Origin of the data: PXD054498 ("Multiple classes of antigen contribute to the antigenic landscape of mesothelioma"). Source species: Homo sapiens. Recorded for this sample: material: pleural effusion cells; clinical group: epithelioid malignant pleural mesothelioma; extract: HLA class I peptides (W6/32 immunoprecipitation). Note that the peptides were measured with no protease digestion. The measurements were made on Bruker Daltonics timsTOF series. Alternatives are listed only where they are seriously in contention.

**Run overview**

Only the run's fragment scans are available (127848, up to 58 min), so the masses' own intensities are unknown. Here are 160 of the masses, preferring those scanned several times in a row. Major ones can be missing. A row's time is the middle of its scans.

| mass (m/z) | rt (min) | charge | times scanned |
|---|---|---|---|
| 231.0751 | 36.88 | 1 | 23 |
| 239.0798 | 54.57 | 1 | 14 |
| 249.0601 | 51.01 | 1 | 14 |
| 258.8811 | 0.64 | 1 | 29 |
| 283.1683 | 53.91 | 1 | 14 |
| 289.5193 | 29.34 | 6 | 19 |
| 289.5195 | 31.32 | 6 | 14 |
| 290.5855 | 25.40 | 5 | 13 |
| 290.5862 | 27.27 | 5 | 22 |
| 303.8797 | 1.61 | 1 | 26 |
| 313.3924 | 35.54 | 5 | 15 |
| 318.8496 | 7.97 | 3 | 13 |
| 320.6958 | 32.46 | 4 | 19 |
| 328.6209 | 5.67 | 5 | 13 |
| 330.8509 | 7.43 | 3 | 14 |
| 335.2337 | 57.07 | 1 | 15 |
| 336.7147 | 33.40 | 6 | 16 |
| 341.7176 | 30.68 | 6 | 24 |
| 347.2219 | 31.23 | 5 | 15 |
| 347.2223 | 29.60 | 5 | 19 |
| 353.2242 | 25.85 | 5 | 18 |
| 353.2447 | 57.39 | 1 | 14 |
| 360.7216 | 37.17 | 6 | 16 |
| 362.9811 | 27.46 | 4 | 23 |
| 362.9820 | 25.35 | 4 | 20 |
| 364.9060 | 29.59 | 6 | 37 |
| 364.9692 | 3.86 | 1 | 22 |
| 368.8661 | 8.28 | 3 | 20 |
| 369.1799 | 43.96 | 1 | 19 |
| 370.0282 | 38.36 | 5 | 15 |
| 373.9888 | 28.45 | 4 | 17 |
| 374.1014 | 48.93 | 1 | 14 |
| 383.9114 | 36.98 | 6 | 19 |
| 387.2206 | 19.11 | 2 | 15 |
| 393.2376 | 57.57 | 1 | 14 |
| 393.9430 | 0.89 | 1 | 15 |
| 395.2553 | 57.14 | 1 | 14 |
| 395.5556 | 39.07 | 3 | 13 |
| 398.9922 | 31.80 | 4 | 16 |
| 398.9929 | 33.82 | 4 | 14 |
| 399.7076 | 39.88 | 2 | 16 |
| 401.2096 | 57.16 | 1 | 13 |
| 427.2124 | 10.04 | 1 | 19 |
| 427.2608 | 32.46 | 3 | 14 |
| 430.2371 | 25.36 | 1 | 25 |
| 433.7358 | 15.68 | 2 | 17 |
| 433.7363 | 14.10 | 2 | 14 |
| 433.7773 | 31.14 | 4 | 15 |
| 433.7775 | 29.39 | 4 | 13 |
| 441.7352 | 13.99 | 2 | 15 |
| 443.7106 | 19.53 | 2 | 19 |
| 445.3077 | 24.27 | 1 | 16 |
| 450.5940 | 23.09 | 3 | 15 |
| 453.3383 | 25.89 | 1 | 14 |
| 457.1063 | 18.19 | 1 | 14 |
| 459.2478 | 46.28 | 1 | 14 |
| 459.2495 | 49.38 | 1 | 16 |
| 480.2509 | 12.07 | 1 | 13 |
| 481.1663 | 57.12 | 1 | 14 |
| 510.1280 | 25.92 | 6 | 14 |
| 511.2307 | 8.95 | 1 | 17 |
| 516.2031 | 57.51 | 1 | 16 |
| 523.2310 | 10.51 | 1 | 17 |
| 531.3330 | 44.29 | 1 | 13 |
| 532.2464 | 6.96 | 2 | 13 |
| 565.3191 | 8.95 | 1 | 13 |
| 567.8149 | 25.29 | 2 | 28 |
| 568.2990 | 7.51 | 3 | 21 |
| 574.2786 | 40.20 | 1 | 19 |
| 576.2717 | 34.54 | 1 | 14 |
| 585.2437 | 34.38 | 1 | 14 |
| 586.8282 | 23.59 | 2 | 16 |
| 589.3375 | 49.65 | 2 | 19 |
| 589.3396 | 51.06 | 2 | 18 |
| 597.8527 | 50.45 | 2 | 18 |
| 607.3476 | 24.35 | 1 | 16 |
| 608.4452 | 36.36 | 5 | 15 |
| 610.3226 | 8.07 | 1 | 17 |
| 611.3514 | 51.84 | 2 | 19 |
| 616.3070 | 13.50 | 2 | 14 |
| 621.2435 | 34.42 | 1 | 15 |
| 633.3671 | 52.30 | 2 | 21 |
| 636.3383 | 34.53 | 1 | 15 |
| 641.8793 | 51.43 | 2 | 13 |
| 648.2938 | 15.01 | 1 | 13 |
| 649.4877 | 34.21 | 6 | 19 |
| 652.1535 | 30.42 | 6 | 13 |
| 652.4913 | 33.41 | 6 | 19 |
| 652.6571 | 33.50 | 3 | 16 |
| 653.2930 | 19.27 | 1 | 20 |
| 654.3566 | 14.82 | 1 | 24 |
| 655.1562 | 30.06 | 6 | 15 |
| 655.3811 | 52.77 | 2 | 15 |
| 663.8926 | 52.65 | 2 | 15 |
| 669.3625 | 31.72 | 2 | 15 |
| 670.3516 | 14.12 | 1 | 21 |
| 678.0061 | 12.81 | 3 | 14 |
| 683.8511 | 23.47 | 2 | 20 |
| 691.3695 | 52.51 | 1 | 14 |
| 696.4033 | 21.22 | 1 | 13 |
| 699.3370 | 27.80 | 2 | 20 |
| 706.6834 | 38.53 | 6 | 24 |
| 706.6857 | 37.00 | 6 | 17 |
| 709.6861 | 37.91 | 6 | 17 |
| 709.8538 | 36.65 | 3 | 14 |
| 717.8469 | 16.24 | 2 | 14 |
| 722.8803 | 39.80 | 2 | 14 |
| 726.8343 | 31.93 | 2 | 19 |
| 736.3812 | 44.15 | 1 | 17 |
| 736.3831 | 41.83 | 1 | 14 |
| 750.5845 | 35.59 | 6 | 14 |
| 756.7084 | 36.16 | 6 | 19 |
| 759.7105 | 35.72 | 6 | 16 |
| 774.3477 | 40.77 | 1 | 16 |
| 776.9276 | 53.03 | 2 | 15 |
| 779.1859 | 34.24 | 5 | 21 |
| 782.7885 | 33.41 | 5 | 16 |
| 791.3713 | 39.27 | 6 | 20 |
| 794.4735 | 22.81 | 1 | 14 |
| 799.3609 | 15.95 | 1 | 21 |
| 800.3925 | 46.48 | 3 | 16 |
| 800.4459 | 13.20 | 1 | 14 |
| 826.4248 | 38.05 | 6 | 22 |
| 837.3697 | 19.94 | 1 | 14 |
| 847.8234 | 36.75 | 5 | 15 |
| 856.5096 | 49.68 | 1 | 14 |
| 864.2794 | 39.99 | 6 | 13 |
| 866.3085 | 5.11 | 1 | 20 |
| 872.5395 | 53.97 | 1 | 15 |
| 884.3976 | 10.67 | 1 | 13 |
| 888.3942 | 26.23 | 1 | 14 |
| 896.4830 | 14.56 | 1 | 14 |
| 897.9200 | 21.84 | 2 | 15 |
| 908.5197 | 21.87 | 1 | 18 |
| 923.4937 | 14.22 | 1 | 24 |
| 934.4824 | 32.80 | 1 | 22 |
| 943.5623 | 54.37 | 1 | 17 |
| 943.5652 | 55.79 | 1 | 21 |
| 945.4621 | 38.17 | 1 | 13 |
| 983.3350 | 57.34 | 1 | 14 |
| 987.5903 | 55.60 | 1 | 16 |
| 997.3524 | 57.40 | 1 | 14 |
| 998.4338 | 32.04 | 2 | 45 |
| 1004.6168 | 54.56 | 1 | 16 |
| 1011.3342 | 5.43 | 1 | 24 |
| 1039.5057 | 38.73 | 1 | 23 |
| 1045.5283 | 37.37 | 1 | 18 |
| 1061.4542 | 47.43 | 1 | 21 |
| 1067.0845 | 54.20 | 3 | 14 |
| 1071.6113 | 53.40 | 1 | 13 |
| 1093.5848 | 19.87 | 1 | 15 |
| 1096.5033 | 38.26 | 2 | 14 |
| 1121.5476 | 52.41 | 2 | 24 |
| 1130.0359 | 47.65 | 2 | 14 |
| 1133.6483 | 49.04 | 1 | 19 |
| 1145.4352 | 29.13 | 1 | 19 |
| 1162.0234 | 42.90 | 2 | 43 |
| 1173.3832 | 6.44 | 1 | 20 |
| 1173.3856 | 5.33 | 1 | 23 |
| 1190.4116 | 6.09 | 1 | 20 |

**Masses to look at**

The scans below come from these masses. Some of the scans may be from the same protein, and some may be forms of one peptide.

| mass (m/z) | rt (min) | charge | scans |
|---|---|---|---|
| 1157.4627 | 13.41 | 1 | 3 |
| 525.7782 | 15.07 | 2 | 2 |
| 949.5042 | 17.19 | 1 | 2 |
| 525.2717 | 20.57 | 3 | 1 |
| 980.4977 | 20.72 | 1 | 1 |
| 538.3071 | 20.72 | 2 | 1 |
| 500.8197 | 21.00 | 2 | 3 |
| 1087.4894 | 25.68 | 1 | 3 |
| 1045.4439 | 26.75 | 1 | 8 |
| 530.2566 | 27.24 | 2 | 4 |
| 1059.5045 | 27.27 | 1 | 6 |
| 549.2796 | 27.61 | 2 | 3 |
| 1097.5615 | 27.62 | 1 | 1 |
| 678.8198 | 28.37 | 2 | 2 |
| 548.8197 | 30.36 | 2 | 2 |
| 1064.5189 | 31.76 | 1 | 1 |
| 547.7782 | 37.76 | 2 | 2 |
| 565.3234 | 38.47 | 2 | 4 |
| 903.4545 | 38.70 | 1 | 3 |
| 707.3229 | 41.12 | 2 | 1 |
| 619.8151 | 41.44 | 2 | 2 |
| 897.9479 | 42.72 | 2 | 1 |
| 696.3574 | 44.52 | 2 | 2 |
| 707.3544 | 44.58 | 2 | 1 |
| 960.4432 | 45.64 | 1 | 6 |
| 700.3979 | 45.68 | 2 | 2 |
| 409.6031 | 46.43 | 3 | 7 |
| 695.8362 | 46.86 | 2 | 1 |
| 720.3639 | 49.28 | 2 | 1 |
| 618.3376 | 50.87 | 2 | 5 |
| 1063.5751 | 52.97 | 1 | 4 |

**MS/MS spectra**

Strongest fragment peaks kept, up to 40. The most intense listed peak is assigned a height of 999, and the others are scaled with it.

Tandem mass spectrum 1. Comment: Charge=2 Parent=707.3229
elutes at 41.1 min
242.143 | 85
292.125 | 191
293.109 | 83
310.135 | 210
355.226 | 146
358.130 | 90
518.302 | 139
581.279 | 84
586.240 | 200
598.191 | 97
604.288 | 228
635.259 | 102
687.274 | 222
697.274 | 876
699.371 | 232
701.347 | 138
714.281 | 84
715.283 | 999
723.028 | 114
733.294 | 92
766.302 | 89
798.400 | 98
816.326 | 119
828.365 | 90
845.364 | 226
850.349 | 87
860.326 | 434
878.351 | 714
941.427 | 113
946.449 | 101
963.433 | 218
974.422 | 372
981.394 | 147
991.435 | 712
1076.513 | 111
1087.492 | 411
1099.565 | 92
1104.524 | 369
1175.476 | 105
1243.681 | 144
Fragment matches:
310.135: y2
699.371: y5
715.283: b6
878.351: b7
991.435: b8
1104.524: b9
292.125: y2-H2O
293.109: y2-NH3
518.302: y4-H2O
697.274: b6-H2O
860.326: b7-H2O
974.422: b8-NH3
1087.492: b9-NH3
850.349: a7
963.433: a8
1076.513: a9
358.130: int. QDN
ID: EEQDNVYLLQY - fairly confident, 90%
From: Sterile alpha motif domain-containing protein 9 (SAMD9, Q5K651)

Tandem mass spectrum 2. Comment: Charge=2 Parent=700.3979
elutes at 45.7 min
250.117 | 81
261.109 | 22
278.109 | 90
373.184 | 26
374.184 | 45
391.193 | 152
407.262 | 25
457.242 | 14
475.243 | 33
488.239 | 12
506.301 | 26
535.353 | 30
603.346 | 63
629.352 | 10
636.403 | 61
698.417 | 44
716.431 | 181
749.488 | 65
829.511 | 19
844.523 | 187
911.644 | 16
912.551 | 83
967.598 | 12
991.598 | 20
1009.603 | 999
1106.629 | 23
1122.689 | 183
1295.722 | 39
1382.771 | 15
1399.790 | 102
Fragment matches:
407.262: y3
535.353: y4
636.403: y5
749.488: y6
912.551: y7
1009.603: y8
1122.689: y9
278.109: b2
391.193: b3
488.239: b4
1106.629: b9
991.598: y8-H2O
373.184: b3-H2O
250.117: a2
1399.790: precursor
506.301: int. YLTK
603.346: int. PYLTK
716.431: int. PYLTKL
ID: NYIPYLTKLKF - confident, 99%
From: Sterile alpha motif domain-containing protein 9 (SAMD9, Q5K651)

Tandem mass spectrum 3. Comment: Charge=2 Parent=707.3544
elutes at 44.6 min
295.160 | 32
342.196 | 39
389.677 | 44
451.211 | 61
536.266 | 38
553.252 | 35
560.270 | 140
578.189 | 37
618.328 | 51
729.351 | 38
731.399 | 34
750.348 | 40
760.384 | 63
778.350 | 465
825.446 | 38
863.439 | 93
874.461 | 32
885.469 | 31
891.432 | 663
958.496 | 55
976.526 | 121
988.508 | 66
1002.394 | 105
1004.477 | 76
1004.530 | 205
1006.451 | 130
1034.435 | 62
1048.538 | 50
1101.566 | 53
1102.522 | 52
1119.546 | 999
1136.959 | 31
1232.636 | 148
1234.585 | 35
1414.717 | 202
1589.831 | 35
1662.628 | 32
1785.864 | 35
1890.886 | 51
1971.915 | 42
Fragment matches:
295.160: y2
451.211: b3
778.350: b6
389.677: b6++
891.432: b7
1004.530: b8
1119.546: b9
560.270: b9++
1232.636: b10
1102.522: b9-NH3
750.348: a6
863.439: a7
976.526: a8
342.196: int. IID
ID: MYRTPEIIDLY - confident, 99%
From: Cyclin-G-associated kinase (GAK, O14976)

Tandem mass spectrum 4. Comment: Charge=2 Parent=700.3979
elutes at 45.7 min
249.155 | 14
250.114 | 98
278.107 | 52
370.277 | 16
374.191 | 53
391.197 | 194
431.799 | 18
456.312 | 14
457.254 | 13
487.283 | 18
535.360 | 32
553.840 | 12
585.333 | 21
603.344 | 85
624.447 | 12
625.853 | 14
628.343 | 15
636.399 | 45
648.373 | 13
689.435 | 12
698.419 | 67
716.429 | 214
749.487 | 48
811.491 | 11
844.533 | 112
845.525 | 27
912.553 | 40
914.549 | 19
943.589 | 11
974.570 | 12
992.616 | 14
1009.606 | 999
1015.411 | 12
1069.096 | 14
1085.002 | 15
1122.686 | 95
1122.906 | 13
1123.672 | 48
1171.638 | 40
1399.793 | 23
The same precursor as scan 2 and at about the same time. Shared peaks include scan 2's b2, b3, y4, y5, y6, y7, y8 and y9.
Fragment matches:
535.360: y4
636.399: y5
749.487: y6
912.553: y7
1009.606: y8
1122.686: y9
278.107: b2
391.197: b3
250.114: a2
1399.793: precursor
370.277: int. KLK
456.312: int. LTKL
487.283: int. IPYL
603.344: int. PYLTK
716.429: int. PYLTKL
1123.672: y9 M+1
ID: NYIPYLTKLKF - confident, 99%
From: Sterile alpha motif domain-containing protein 9 (SAMD9, Q5K651)

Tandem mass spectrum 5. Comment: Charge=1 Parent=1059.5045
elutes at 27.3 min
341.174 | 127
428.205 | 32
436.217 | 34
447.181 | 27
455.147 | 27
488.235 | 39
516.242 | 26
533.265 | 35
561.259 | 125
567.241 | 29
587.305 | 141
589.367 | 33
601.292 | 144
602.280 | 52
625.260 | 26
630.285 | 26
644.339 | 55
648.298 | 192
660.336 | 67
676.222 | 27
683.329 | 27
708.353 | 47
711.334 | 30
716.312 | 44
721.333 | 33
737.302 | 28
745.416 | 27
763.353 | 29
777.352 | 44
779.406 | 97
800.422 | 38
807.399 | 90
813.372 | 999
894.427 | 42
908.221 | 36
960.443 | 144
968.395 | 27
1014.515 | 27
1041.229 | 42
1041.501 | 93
Fragment matches:
601.292: y5
716.312: y6
813.372: y7
960.443: y8
587.305: b5
644.339: b6
807.399: b7
894.427: b8
779.406: a7
1041.501: precursor-H2O
341.174: int. PDK
436.217: int. KGYS
561.259: int. PDKGY
648.298: int. PDKGYS
ID: VFPDKGYSF - confident, 99%
From: Cytotoxic granule associated RNA binding protein TIA1 (TIA1, P31483)

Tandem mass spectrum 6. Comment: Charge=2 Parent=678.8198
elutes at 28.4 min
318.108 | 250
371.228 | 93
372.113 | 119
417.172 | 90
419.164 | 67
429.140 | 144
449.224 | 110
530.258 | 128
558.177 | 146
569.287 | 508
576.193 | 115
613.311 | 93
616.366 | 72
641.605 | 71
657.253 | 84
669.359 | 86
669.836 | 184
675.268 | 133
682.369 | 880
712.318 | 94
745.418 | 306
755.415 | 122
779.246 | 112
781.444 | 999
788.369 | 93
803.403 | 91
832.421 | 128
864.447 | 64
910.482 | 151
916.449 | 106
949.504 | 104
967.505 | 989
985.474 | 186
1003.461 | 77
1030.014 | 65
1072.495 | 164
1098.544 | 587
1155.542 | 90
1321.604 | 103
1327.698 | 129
Fragment matches:
569.287: y5
682.369: y6
781.444: y7
910.482: y8
967.505: y9
1098.544: y10
576.193: b5
675.268: b6
788.369: b7
916.449: b8
1003.461: b9
949.504: y9-H2O
372.113: b3-H2O
429.140: b4-H2O
558.177: b5-H2O
657.253: b6-H2O
985.474: b9-H2O
1072.495: b10-H2O
318.108: int. EMG
417.172: int. MGEV
ID: EEMGEVLKSSTF - tentative, 50% or EEMGEVIKSSTF - tentative, 50%
These differ only by I and L, which have the same mass.
From: Speckle-type POZ protein-like (SPOPL, Q6IQ16) (or a close relative)

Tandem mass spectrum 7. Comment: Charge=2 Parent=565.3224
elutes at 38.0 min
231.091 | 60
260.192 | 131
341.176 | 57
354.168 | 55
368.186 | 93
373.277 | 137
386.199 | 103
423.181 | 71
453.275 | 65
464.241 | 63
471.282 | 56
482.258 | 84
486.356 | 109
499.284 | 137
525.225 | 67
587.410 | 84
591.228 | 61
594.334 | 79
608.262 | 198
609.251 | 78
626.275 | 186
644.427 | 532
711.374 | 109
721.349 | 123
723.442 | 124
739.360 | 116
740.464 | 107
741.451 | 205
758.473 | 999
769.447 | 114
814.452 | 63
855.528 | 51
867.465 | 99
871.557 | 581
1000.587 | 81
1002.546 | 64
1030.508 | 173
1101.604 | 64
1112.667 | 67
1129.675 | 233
Fragment matches:
260.192: y2
373.277: y3
486.356: y4
587.410: y5
644.427: y6
758.473: y7
871.557: y8
1000.587: y9
740.464: y7-H2O
741.451: y7-NH3
354.168: b3-H2O
525.225: b5-H2O
626.275: b6-H2O
739.360: b7-H2O
231.091: a2
386.199: int. INGT
ID: EEINGTILKL - confident, 99%
From: Sterile alpha motif domain-containing protein 9 (SAMD9, Q5K651)

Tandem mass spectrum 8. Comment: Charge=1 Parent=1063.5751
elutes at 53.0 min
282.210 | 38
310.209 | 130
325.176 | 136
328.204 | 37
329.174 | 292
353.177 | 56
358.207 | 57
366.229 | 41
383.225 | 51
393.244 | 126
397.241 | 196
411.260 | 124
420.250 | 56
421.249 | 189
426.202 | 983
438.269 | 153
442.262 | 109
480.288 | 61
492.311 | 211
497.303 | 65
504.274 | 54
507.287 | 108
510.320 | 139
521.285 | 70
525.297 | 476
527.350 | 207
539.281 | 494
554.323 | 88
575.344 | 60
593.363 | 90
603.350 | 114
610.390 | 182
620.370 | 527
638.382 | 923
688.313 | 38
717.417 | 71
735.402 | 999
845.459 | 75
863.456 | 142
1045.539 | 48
Fragment matches:
426.202: y3
539.281: y4
735.402: y6
863.456: y7
329.174: b3
525.297: b5
638.382: b6
507.287: b5-H2O
620.370: b6-H2O
717.417: b7-H2O
497.303: a5
610.390: a6
310.209: int. PVL
358.207: int. LPF
438.269: int. QPVL
554.323: int. PVLPF
ID: TVQPVLPFY - confident, 99%
From: Zinc finger protein basonuclin-1 (BNC1, Q01954)

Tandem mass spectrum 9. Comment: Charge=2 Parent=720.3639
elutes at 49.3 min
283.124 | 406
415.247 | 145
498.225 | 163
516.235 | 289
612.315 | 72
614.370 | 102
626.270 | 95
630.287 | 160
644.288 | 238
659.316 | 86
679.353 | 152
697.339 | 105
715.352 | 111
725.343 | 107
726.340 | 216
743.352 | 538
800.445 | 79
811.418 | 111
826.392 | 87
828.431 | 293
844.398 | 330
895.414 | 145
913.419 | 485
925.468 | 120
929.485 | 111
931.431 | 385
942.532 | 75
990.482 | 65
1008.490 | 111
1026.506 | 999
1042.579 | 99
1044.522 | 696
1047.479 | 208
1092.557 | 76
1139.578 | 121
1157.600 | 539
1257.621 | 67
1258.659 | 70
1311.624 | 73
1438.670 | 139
Fragment matches:
283.124: y2
516.235: b5
644.288: b6
743.352: b7
844.398: b8
931.431: b9
1044.522: b10
1157.600: b11
1258.659: b12
679.353: y6-H2O
1092.557: y10-H2O
498.225: b5-H2O
626.270: b6-H2O
725.343: b7-H2O
726.340: b7-NH3
826.392: b8-H2O
913.419: b9-H2O
1026.506: b10-H2O
1139.578: b11-H2O
715.352: a7
415.247: int. TSLI
ID: SEIGEQVTSLITY - confident, 99%
From: Sterile alpha motif domain-containing protein 9 (SAMD9, Q5K651)

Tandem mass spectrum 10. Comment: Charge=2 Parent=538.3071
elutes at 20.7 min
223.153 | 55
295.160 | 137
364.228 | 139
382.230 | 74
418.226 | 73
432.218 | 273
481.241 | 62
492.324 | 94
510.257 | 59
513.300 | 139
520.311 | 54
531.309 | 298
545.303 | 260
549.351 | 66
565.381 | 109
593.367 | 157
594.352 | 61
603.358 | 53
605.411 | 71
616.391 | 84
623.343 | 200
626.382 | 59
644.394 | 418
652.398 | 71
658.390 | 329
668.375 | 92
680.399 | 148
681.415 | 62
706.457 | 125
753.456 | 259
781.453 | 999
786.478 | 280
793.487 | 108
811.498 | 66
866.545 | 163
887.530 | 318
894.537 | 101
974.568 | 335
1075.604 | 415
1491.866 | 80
Fragment matches:
295.160: y2
432.218: y3
545.303: y4
658.390: y5
786.478: y6
887.530: y7
974.568: y8
418.226: b4
531.309: b5
644.394: b6
781.453: b7
894.537: b8
513.300: b5-H2O
626.382: b6-H2O
382.230: b7-H2O++
616.391: a6
753.456: a7
866.545: a8
1075.604: precursor
364.228: int. IIH
492.324: int. KIIH
ID: TSTKIIHLY - confident, 99%
From: Sterile alpha motif domain-containing protein 9 (SAMD9, Q5K651)

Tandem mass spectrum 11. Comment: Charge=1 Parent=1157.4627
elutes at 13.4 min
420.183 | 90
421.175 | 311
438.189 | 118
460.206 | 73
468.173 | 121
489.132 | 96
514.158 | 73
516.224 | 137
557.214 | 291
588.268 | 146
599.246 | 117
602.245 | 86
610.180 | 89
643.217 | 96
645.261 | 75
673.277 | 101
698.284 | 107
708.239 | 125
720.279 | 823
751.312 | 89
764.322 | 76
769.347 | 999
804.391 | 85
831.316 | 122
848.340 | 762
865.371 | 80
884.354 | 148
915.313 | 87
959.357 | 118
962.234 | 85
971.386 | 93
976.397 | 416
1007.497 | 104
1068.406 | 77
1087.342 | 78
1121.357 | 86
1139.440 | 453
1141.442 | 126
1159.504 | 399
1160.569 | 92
Fragment matches:
438.189: y3
769.347: y6
884.354: y7
971.386: y8
557.214: b6
720.279: b7
848.340: b8
976.397: b9
420.183: y3-H2O
468.173: b5-H2O
831.316: b8-NH3
959.357: b9-NH3
1139.440: precursor-H2O
588.268: int. PAYQQ
ID: GESDPAYQQY - confident, 99%
From: Protein disulfide-isomerase A4 (PDIA4, P13667)

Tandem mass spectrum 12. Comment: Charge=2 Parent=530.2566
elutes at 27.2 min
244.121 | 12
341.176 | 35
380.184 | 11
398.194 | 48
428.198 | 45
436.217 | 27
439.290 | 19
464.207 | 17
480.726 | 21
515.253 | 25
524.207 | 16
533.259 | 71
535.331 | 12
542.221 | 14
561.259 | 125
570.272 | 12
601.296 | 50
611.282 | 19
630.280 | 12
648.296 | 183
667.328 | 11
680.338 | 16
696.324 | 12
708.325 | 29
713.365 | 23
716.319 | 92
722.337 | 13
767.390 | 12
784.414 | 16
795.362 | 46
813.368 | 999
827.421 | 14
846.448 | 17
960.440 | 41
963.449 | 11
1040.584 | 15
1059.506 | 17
Same neutral mass as scan 5, in a different charge state and at about the same time. Shared peaks include scan 5's y5, y6, y7 and y8.
Fragment matches:
601.296: y5
716.319: y6
813.368: y7
960.440: y8
480.726: y8++
795.362: y7-H2O
1059.506: precursor
341.176: int. PDK
436.217: int. KGYS
464.207: int. DKGY
561.259: int. PDKGY
648.296: int. PDKGYS
ID: VFPDKGYSF - confident, 99%
From: Cytotoxic granule associated RNA binding protein TIA1 (TIA1, P31483)

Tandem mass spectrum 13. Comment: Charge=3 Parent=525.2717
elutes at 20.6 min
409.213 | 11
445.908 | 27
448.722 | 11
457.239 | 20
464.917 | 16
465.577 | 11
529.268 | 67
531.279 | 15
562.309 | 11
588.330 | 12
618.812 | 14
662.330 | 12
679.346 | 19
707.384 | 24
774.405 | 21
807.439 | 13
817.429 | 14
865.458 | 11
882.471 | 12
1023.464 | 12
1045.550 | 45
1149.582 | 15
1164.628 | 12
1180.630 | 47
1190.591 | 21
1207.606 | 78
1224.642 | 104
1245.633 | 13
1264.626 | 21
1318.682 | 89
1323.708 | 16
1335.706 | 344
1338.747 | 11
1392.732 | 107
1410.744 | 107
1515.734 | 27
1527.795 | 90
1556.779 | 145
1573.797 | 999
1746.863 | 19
Fragment matches:
817.429: y6
409.213: y6++
1045.550: y8
529.268: b4
457.239: b7++
1207.606: b9
1335.706: b10
1392.732: b11
448.722: b7-NH3++
1190.591: b9-NH3
1318.682: b10-NH3
1573.797: precursor
ID: REKDVERFFKGY - confident, 99%
From: Serine/arginine-rich splicing factor 5 (SRSF5, Q13243)

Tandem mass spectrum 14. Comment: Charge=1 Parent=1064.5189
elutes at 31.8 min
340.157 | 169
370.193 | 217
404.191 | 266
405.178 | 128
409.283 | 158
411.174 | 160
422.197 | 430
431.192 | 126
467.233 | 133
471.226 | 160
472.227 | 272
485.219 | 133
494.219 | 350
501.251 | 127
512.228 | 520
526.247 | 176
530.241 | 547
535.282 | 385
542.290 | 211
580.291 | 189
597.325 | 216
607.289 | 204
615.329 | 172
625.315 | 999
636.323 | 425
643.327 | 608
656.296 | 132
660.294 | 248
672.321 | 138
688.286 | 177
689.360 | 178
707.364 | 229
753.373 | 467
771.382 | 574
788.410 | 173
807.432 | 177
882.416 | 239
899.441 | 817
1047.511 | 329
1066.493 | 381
Fragment matches:
422.197: y3
535.282: y4
636.323: y5
707.364: y6
530.241: b5
643.327: b6
771.382: b7
899.441: b8
404.191: y3-H2O
689.360: y6-H2O
788.410: y7-H2O
512.228: b5-H2O
625.315: b6-H2O
753.373: b7-H2O
882.416: b8-NH3
615.329: a6
ID: EEVATLQQF - confident, 99%
From: Zinc finger protein basonuclin-1 (BNC1, Q01954)

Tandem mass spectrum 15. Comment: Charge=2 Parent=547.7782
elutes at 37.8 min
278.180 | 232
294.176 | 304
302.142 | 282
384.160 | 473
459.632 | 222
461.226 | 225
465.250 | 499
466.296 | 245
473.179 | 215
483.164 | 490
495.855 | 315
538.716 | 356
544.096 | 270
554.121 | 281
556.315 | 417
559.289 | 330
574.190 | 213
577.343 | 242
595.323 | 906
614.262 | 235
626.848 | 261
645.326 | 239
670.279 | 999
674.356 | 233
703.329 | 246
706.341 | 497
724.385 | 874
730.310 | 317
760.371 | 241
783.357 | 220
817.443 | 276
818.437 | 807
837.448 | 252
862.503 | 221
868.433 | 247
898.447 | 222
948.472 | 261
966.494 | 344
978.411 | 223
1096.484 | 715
Fragment matches:
294.176: y2
595.323: y5
724.385: y6
837.448: y7
966.494: y8
465.250: b8++
706.341: y6-H2O
948.472: y8-H2O
614.262: b5-NH3
670.279: b6-H2O
783.357: b7-H2O
ID: QEIEMGLKF - confident, 99%
From: Kinetochore-associated protein 1 (KNTC1, P50748)

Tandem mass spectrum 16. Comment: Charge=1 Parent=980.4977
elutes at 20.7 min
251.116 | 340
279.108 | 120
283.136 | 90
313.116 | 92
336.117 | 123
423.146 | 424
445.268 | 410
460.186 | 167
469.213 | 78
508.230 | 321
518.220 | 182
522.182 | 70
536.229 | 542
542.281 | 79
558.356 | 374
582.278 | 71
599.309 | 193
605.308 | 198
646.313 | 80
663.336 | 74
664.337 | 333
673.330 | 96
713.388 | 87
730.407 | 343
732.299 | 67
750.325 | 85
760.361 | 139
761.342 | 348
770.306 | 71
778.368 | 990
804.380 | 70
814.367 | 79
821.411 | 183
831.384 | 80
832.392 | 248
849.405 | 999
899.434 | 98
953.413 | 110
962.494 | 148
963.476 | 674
Fragment matches:
445.268: y4
558.356: y5
730.407: y7
423.146: b4
536.229: b5
664.337: b6
778.368: b7
849.405: b8
713.388: y7-NH3
518.220: b5-H2O
646.313: b6-H2O
760.361: b7-H2O
761.342: b7-NH3
831.384: b8-H2O
832.392: b8-NH3
508.230: a5
821.411: a8
962.494: precursor-H2O
963.476: precursor-NH3
336.117: int. YGD
ID: SYGDLKNAI - confident, 99%
From: Serine/arginine-rich splicing factor 5 (SRSF5, Q13243)

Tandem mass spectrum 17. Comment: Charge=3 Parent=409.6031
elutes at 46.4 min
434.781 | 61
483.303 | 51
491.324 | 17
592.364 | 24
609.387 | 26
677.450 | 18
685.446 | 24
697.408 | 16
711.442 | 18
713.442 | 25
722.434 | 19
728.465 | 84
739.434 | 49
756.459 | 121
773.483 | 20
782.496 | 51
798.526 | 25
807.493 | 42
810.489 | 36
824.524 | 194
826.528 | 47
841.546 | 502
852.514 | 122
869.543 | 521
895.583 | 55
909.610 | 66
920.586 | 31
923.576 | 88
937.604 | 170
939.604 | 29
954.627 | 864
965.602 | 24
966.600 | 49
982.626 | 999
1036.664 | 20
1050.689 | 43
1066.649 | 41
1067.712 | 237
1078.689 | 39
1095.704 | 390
Fragment matches:
609.387: b5
756.459: b6
869.543: b7
982.626: b8
1095.704: b9
592.364: b5-NH3
739.434: b6-NH3
852.514: b7-NH3
965.602: b8-NH3
483.303: b8-NH3++
1078.689: b9-NH3
728.465: a6
841.546: a7
954.627: a8
1067.712: a9
713.442: int. PRKAFL
ID: RPRKAFLLLL - confident, 98%
From: Protein disulfide-isomerase A4 (PDIA4, P13667)

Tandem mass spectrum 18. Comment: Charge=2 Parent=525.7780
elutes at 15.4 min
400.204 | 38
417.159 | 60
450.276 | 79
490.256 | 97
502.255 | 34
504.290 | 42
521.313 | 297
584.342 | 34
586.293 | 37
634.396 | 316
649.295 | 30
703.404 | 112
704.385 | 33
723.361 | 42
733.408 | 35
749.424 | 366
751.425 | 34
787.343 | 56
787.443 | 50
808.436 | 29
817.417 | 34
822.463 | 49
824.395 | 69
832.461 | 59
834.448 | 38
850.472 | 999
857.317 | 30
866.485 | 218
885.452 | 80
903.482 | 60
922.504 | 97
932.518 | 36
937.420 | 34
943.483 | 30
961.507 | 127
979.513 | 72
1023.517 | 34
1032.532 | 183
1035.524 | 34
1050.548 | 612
Fragment matches:
450.276: y3
521.313: y4
634.396: y5
749.424: y6
850.472: y7
979.513: y8
490.256: y8++
417.159: b4
885.452: b8
504.290: y4-NH3
832.461: y7-H2O
961.507: y8-H2O
1050.548: precursor
ID: AETDLAKRF - confident, 99%
From: Protein disulfide-isomerase A4 (PDIA4, P13667)

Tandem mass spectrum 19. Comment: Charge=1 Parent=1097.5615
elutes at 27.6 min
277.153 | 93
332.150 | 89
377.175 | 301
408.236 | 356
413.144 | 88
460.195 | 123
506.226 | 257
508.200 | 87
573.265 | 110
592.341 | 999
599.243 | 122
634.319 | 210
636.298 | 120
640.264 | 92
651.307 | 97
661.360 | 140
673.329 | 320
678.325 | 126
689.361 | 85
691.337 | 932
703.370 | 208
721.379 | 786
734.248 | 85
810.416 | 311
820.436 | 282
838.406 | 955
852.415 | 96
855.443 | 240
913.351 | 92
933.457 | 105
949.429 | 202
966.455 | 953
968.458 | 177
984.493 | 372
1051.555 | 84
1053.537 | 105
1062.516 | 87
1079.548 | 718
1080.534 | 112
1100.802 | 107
Fragment matches:
592.341: y5
721.379: y6
820.436: y7
377.175: b3
506.226: b4
634.319: b5
691.337: b6
838.406: b7
966.455: b8
703.370: y6-H2O
673.329: b6-H2O
949.429: b8-NH3
810.416: a7
1079.548: precursor-H2O
1080.534: precursor-NH3
ID: NYVEKGFQI - confident, 99%
From: Solute carrier family 38 member 6 (SLC38A6, Q8IZM9)

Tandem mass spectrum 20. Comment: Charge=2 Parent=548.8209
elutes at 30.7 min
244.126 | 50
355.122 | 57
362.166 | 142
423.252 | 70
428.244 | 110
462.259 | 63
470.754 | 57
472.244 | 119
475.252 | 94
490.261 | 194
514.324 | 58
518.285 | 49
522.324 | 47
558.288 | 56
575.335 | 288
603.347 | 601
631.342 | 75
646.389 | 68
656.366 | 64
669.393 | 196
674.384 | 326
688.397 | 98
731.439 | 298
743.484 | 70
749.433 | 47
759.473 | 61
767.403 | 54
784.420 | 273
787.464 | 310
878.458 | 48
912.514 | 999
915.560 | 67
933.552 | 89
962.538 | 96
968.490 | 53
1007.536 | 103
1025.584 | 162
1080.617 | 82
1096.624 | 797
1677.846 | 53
Fragment matches:
423.252: y3
522.324: y4
669.393: y5
784.420: y6
912.514: y7
1025.584: y8
428.244: b4
674.384: b6
787.464: b7
915.560: b8
767.403: y6-NH3
558.288: b5-NH3
656.366: b6-H2O
646.389: a6
759.473: a7
1096.624: precursor
244.126: int. KD
362.166: int. DFV
475.252: int. DFVL
490.261: int. KDFV
ID: AIKDFVLKY - confident, 99%
From: Protein disulfide-isomerase A4 (PDIA4, P13667)

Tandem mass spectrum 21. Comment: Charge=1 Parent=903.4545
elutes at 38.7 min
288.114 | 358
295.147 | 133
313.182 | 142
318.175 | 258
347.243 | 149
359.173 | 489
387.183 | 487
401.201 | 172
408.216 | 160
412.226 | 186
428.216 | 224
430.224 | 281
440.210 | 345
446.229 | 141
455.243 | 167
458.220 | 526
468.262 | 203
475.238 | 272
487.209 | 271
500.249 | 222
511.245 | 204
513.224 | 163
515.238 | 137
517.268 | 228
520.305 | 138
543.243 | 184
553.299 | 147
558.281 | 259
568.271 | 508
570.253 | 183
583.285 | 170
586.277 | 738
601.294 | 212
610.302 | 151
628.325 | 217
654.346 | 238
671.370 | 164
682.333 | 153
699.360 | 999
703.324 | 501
Fragment matches:
318.175: y2
446.229: y3
517.268: y4
288.114: b3
387.183: b4
458.220: b5
586.277: b6
699.360: b7
428.216: y3-H2O
500.249: y4-NH3
440.210: b5-H2O
568.271: b6-H2O
682.333: b7-NH3
430.224: a5
558.281: a6
671.370: a7
313.182: int. AQL
ID: SEAVAQLW - confident, 99%
From: ETS homologous factor (EHF, Q9NZC4) (or a close relative)

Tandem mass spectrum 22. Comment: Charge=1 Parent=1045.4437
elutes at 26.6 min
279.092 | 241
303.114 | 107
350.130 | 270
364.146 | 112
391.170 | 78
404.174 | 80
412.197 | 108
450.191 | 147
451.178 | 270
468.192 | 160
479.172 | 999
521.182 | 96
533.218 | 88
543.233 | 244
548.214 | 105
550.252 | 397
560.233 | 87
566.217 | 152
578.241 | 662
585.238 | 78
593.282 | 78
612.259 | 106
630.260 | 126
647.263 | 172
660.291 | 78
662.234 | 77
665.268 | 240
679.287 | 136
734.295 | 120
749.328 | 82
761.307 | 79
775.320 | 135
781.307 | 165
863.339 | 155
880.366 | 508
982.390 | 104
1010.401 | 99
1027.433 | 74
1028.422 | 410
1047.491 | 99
Fragment matches:
468.192: y4
279.092: b2
350.130: b3
479.172: b4
578.241: b5
665.268: b6
880.366: b8
450.191: y4-H2O
451.178: y4-NH3
550.252: y5-NH3
679.287: y6-NH3
749.328: y7-H2O
560.233: b5-H2O
647.263: b6-H2O
761.307: b7-H2O
863.339: b8-NH3
1027.433: precursor-H2O
1028.422: precursor-NH3
364.146: int. YAE
ID: DYAEVSNTF - confident, 99%
From: DNA-directed RNA polymerase III subunit RPC3 (POLR3C, Q9BUI4)

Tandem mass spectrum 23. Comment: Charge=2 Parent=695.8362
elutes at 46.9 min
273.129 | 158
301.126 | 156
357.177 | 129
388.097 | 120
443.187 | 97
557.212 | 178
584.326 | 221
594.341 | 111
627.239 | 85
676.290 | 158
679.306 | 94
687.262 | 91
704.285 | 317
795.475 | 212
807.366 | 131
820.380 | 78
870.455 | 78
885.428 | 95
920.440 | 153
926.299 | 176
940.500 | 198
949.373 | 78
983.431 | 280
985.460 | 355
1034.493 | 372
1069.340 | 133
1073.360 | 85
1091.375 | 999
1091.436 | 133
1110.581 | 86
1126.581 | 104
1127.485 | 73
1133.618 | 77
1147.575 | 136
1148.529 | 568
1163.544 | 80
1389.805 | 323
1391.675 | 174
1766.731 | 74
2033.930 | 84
Fragment matches:
807.366: y6
920.440: y7
1034.493: y8
1147.575: y9
357.177: b3
940.500: b8
1126.581: b9
ID: NEINLEKVWDM - confident, 99%
From: Kinetochore-associated protein 1 (KNTC1, P50748)

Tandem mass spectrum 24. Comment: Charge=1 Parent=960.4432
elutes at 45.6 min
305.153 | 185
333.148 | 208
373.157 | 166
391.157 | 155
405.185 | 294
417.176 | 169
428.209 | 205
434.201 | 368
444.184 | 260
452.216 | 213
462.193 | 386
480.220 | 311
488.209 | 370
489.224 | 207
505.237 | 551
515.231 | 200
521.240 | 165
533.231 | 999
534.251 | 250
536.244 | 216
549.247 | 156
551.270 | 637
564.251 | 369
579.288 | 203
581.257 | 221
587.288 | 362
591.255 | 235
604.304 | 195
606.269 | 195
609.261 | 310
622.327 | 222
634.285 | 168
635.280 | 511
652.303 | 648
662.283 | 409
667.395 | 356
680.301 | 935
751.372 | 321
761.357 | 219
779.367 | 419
Fragment matches:
428.209: y3
462.193: b5
533.231: b6
680.301: b7
779.367: b8
444.184: b5-H2O
515.231: b6-H2O
662.283: b7-H2O
761.357: b8-H2O
434.201: a5
505.237: a6
652.303: a7
751.372: a8
333.148: int. GGFA
391.157: int. EGGF
ID: AEGGFAFVY - confident, 99%
From: Cyclin-G-associated kinase (GAK, O14976)

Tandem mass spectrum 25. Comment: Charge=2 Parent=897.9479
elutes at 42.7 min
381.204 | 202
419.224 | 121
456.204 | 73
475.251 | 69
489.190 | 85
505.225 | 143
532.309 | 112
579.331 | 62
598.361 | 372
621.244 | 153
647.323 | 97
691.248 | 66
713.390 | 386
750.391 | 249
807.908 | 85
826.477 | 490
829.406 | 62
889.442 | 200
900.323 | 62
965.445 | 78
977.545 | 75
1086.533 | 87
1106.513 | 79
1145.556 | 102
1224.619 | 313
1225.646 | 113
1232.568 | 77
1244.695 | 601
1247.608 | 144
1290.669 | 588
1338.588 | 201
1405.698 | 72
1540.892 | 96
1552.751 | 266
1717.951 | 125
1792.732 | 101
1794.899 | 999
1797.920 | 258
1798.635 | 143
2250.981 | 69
Fragment matches:
381.204: y3
579.331: y5
750.391: y7
977.545: y9
1290.669: y12
1405.698: y13
1552.751: y14
505.225: b4
889.442: precursor-NH3++
1794.899: precursor
489.190: int. EFDP
ID: LEFDPESNINGVVKAY - fairly confident, 90%
From: Sterile alpha motif domain-containing protein 9 (SAMD9, Q5K651)

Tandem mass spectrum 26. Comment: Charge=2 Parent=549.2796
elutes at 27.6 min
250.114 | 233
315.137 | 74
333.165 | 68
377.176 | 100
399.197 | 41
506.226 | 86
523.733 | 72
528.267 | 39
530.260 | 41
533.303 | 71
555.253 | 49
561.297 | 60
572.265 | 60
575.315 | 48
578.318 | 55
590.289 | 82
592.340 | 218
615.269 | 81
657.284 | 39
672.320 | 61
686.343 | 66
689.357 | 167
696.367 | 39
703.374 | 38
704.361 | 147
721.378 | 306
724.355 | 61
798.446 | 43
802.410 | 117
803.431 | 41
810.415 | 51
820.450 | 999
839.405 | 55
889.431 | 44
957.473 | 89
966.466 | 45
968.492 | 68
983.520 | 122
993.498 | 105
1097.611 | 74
Same neutral mass as scan 19, in a different charge state and at about the same time. Shared peaks include that scan's b3, b4, b8, y5, y6 and y7.
Fragment matches:
592.340: y5
721.378: y6
820.450: y7
983.520: y8
377.176: b3
506.226: b4
966.466: b8
575.315: y5-NH3
703.374: y6-H2O
704.361: y6-NH3
802.410: y7-H2O
803.431: y7-NH3
250.114: a2
ID: NYVEKGFQI - confident, 99%
From: Solute carrier family 38 member 6 (SLC38A6, Q8IZM9)

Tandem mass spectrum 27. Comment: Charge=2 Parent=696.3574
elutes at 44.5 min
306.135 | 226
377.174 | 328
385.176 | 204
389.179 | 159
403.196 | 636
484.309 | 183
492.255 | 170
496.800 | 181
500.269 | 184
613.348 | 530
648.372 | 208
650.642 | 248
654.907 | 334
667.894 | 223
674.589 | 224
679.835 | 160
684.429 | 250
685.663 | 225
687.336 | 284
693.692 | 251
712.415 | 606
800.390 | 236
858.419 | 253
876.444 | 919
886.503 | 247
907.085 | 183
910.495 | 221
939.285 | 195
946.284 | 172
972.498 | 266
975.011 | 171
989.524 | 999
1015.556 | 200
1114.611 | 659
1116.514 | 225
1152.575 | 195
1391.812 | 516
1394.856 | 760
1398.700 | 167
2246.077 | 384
Fragment matches:
403.196: y3
886.503: y7
1015.556: y8
1114.611: y9
377.174: b3
876.444: b7
989.524: b8
858.419: b7-H2O
972.498: b8-NH3
484.309: int. EKLI
500.269: int. EEKL
ID: NYVEEKLIPTW - confident, 99%
From: E3 ubiquitin-protein ligase UBR5 (UBR5, O95071)

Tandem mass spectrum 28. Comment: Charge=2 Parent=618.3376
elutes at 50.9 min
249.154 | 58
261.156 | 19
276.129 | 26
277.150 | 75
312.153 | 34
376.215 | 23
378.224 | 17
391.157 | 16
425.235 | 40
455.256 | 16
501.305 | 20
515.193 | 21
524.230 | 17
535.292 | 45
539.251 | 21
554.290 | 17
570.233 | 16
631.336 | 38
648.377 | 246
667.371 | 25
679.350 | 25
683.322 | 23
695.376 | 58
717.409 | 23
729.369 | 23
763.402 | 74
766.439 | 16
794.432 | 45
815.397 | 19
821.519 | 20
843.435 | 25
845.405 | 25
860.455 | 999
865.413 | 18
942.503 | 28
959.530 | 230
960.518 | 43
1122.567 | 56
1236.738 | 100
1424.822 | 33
Fragment matches:
535.292: y4
648.377: y5
763.402: y6
860.455: y7
959.530: y8
1122.567: y9
277.150: b2
376.215: b3
631.336: y5-NH3
843.435: y7-NH3
942.503: y8-NH3
455.256: b4-H2O
249.154: a2
312.153: int. VPD
425.235: int. VPDI
695.376: int. PDIRNV
960.518: y8 M+1
ID: IYVPDIRNVF - confident, 99%
From: Solute carrier family 38 member 6 (SLC38A6, Q8IZM9)

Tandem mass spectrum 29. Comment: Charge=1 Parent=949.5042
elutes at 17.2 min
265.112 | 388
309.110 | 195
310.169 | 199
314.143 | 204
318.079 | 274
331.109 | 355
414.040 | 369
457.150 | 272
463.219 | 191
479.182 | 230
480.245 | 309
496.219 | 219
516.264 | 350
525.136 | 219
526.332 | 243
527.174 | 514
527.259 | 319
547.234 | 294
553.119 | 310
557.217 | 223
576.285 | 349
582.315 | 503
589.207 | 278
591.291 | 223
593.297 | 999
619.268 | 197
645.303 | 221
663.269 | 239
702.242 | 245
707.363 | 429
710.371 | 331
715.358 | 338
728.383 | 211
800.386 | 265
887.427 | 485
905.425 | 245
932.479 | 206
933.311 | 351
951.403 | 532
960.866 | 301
Fragment matches:
582.315: y5
710.371: y6
593.297: b6
576.285: b6-NH3
800.386: b8-H2O
932.479: precursor-NH3
ID: APAQPQPQL - fairly confident, 85%
From: Bromodomain adjacent to zinc finger domain protein 2A (BAZ2A, Q9UIF9)

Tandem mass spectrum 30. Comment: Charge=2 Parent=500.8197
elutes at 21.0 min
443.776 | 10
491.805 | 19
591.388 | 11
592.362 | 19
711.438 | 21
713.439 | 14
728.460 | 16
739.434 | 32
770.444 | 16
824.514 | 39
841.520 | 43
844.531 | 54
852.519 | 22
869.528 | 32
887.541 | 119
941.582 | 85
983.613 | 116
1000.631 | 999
Fragment matches:
591.388: y5
844.531: y7
869.528: b7
592.362: b5-NH3
739.434: b6-NH3
852.519: b7-NH3
491.805: precursor-H2O++
1000.631: precursor
ID: RPRKAFLL - fairly confident, 90%
From: Protein disulfide-isomerase A4 (PDIA4, P13667)

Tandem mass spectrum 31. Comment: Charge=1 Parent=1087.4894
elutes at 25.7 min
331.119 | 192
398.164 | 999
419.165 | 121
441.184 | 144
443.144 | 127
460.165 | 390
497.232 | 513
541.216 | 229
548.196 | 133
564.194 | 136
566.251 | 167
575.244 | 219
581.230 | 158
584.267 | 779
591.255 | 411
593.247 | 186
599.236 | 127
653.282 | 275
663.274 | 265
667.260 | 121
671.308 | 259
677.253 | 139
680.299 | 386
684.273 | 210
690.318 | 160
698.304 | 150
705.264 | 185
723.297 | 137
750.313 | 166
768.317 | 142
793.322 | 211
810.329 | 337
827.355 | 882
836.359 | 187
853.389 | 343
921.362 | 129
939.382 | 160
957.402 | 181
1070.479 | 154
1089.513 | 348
Fragment matches:
591.255: y5
690.318: y6
853.389: y7
398.164: b3
497.232: b4
584.267: b5
698.304: b6
827.355: b7
836.359: y7-NH3
566.251: b5-H2O
680.299: b6-H2O
810.329: b7-NH3
939.382: b8-NH3
1070.479: precursor-NH3
331.119: int. SNE
460.165: int. SNEE
ID: AYYVSNEEL - confident, 99%
From: Elongation factor 1-gamma (EEF1G, P26641)

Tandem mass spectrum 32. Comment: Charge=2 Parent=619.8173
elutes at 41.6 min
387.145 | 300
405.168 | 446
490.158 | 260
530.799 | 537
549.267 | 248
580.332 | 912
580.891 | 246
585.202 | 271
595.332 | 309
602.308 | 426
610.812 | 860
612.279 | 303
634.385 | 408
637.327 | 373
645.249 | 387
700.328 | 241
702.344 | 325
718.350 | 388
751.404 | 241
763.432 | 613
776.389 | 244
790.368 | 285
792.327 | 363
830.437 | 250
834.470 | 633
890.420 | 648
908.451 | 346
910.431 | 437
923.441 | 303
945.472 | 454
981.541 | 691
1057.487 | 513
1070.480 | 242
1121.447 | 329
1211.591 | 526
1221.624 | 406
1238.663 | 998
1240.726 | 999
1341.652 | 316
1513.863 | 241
Fragment matches:
634.385: y6
763.432: y7
834.470: y8
981.541: y9
405.168: b3
645.249: b6-NH3
792.327: b7-NH3
890.420: b8-H2O
610.812: precursor-H2O++
ID: QEFAEGFVKAL - confident, 99%
From: Transcription factor JunD (JUND, P17535)

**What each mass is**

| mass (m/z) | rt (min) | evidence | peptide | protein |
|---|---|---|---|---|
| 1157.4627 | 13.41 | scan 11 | GESDPAYQQY | PDIA4 |
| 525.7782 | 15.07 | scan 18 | AETDLAKRF | PDIA4 |
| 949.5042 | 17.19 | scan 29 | APAQPQPQL | BAZ2A |
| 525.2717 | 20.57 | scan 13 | REKDVERFFKGY | SRSF5 |
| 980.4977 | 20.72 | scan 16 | SYGDLKNAI | SRSF5 |
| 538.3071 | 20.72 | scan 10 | TSTKIIHLY | SAMD9 |
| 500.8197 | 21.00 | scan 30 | RPRKAFLL | PDIA4 |
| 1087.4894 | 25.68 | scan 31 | AYYVSNEEL | EEF1G |
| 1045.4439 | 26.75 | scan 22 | DYAEVSNTF | POLR3C |
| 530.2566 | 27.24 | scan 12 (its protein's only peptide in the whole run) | VFPDKGYSF | TIA1 (rests on one peptide) |
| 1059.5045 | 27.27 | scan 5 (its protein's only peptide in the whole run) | VFPDKGYSF | TIA1 (rests on one peptide) |
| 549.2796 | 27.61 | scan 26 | NYVEKGFQI | SLC38A6 |
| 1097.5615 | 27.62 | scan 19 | NYVEKGFQI | SLC38A6 |
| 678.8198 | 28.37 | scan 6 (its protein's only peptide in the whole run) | EEMGEVLKSSTF (I or L uncertain) | SPOPL (or a close relative) (rests on one peptide) |
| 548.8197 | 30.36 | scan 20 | AIKDFVLKY | PDIA4 |
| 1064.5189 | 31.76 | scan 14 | EEVATLQQF | BNC1 |
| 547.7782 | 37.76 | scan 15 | QEIEMGLKF | KNTC1 |
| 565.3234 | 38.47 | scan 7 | EEINGTILKL | SAMD9 |
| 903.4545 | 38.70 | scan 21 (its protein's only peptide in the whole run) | SEAVAQLW | EHF (or a close relative) (rests on one peptide) |
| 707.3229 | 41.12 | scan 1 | EEQDNVYLLQY | SAMD9 |
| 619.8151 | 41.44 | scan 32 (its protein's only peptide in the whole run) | QEFAEGFVKAL | JUND (rests on one peptide) |
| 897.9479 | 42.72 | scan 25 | LEFDPESNINGVVKAY | SAMD9 |
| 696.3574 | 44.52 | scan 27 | NYVEEKLIPTW | UBR5 |
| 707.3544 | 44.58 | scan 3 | MYRTPEIIDLY | GAK |
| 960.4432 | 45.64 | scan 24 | AEGGFAFVY | GAK |
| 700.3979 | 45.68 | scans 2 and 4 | NYIPYLTKLKF | SAMD9 |
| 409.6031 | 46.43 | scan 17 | RPRKAFLLLL | PDIA4 |
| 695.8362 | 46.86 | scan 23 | NEINLEKVWDM | KNTC1 |
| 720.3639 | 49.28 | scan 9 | SEIGEQVTSLITY | SAMD9 |
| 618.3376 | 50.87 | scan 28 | IYVPDIRNVF | SLC38A6 |
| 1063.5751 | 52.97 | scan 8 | TVQPVLPFY | BNC1 |

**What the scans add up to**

- Scans 1, 2, 4, 7, 9, 10 and 25: 6 peptides of Sterile alpha motif domain-containing protein 9 (SAMD9, Q5K651). These scans cover residues 440-455, 612-621, 728-736, 771-783, 802-812 and 1252-1262 of its 1589 residues.
- Scans 3 and 24: 2 peptides of Cyclin-G-associated kinase (GAK, O14976). These scans cover residues 47-55 and 225-235 of its 1311 residues.
- Scans 8 and 14: 2 peptides of Zinc finger protein basonuclin-1 (BNC1, Q01954). These scans cover residues 162-170 and 484-492 of its 994 residues.
- Scans 11, 17, 18, 20 and 30: 5 peptides of Protein disulfide-isomerase A4 (PDIA4, P13667). These scans cover residues 2-11, 239-247, 314-323 and 384-392 of its 645 residues.
- Scans 13 and 16: 2 peptides of Serine/arginine-rich splicing factor 5 (SRSF5, Q13243). These scans cover residues 16-27 and 153-161 of its 272 residues.
- Scans 15 and 23: 2 peptides of Kinetochore-associated protein 1 (KNTC1, P50748). These scans cover residues 1390-1398 and 1808-1818 of its 2209 residues.
- Scans 19, 26 and 28: 2 peptides of Solute carrier family 38 member 6 (SLC38A6, Q8IZM9). These scans cover residues 223-231 and 386-395 of its 456 residues.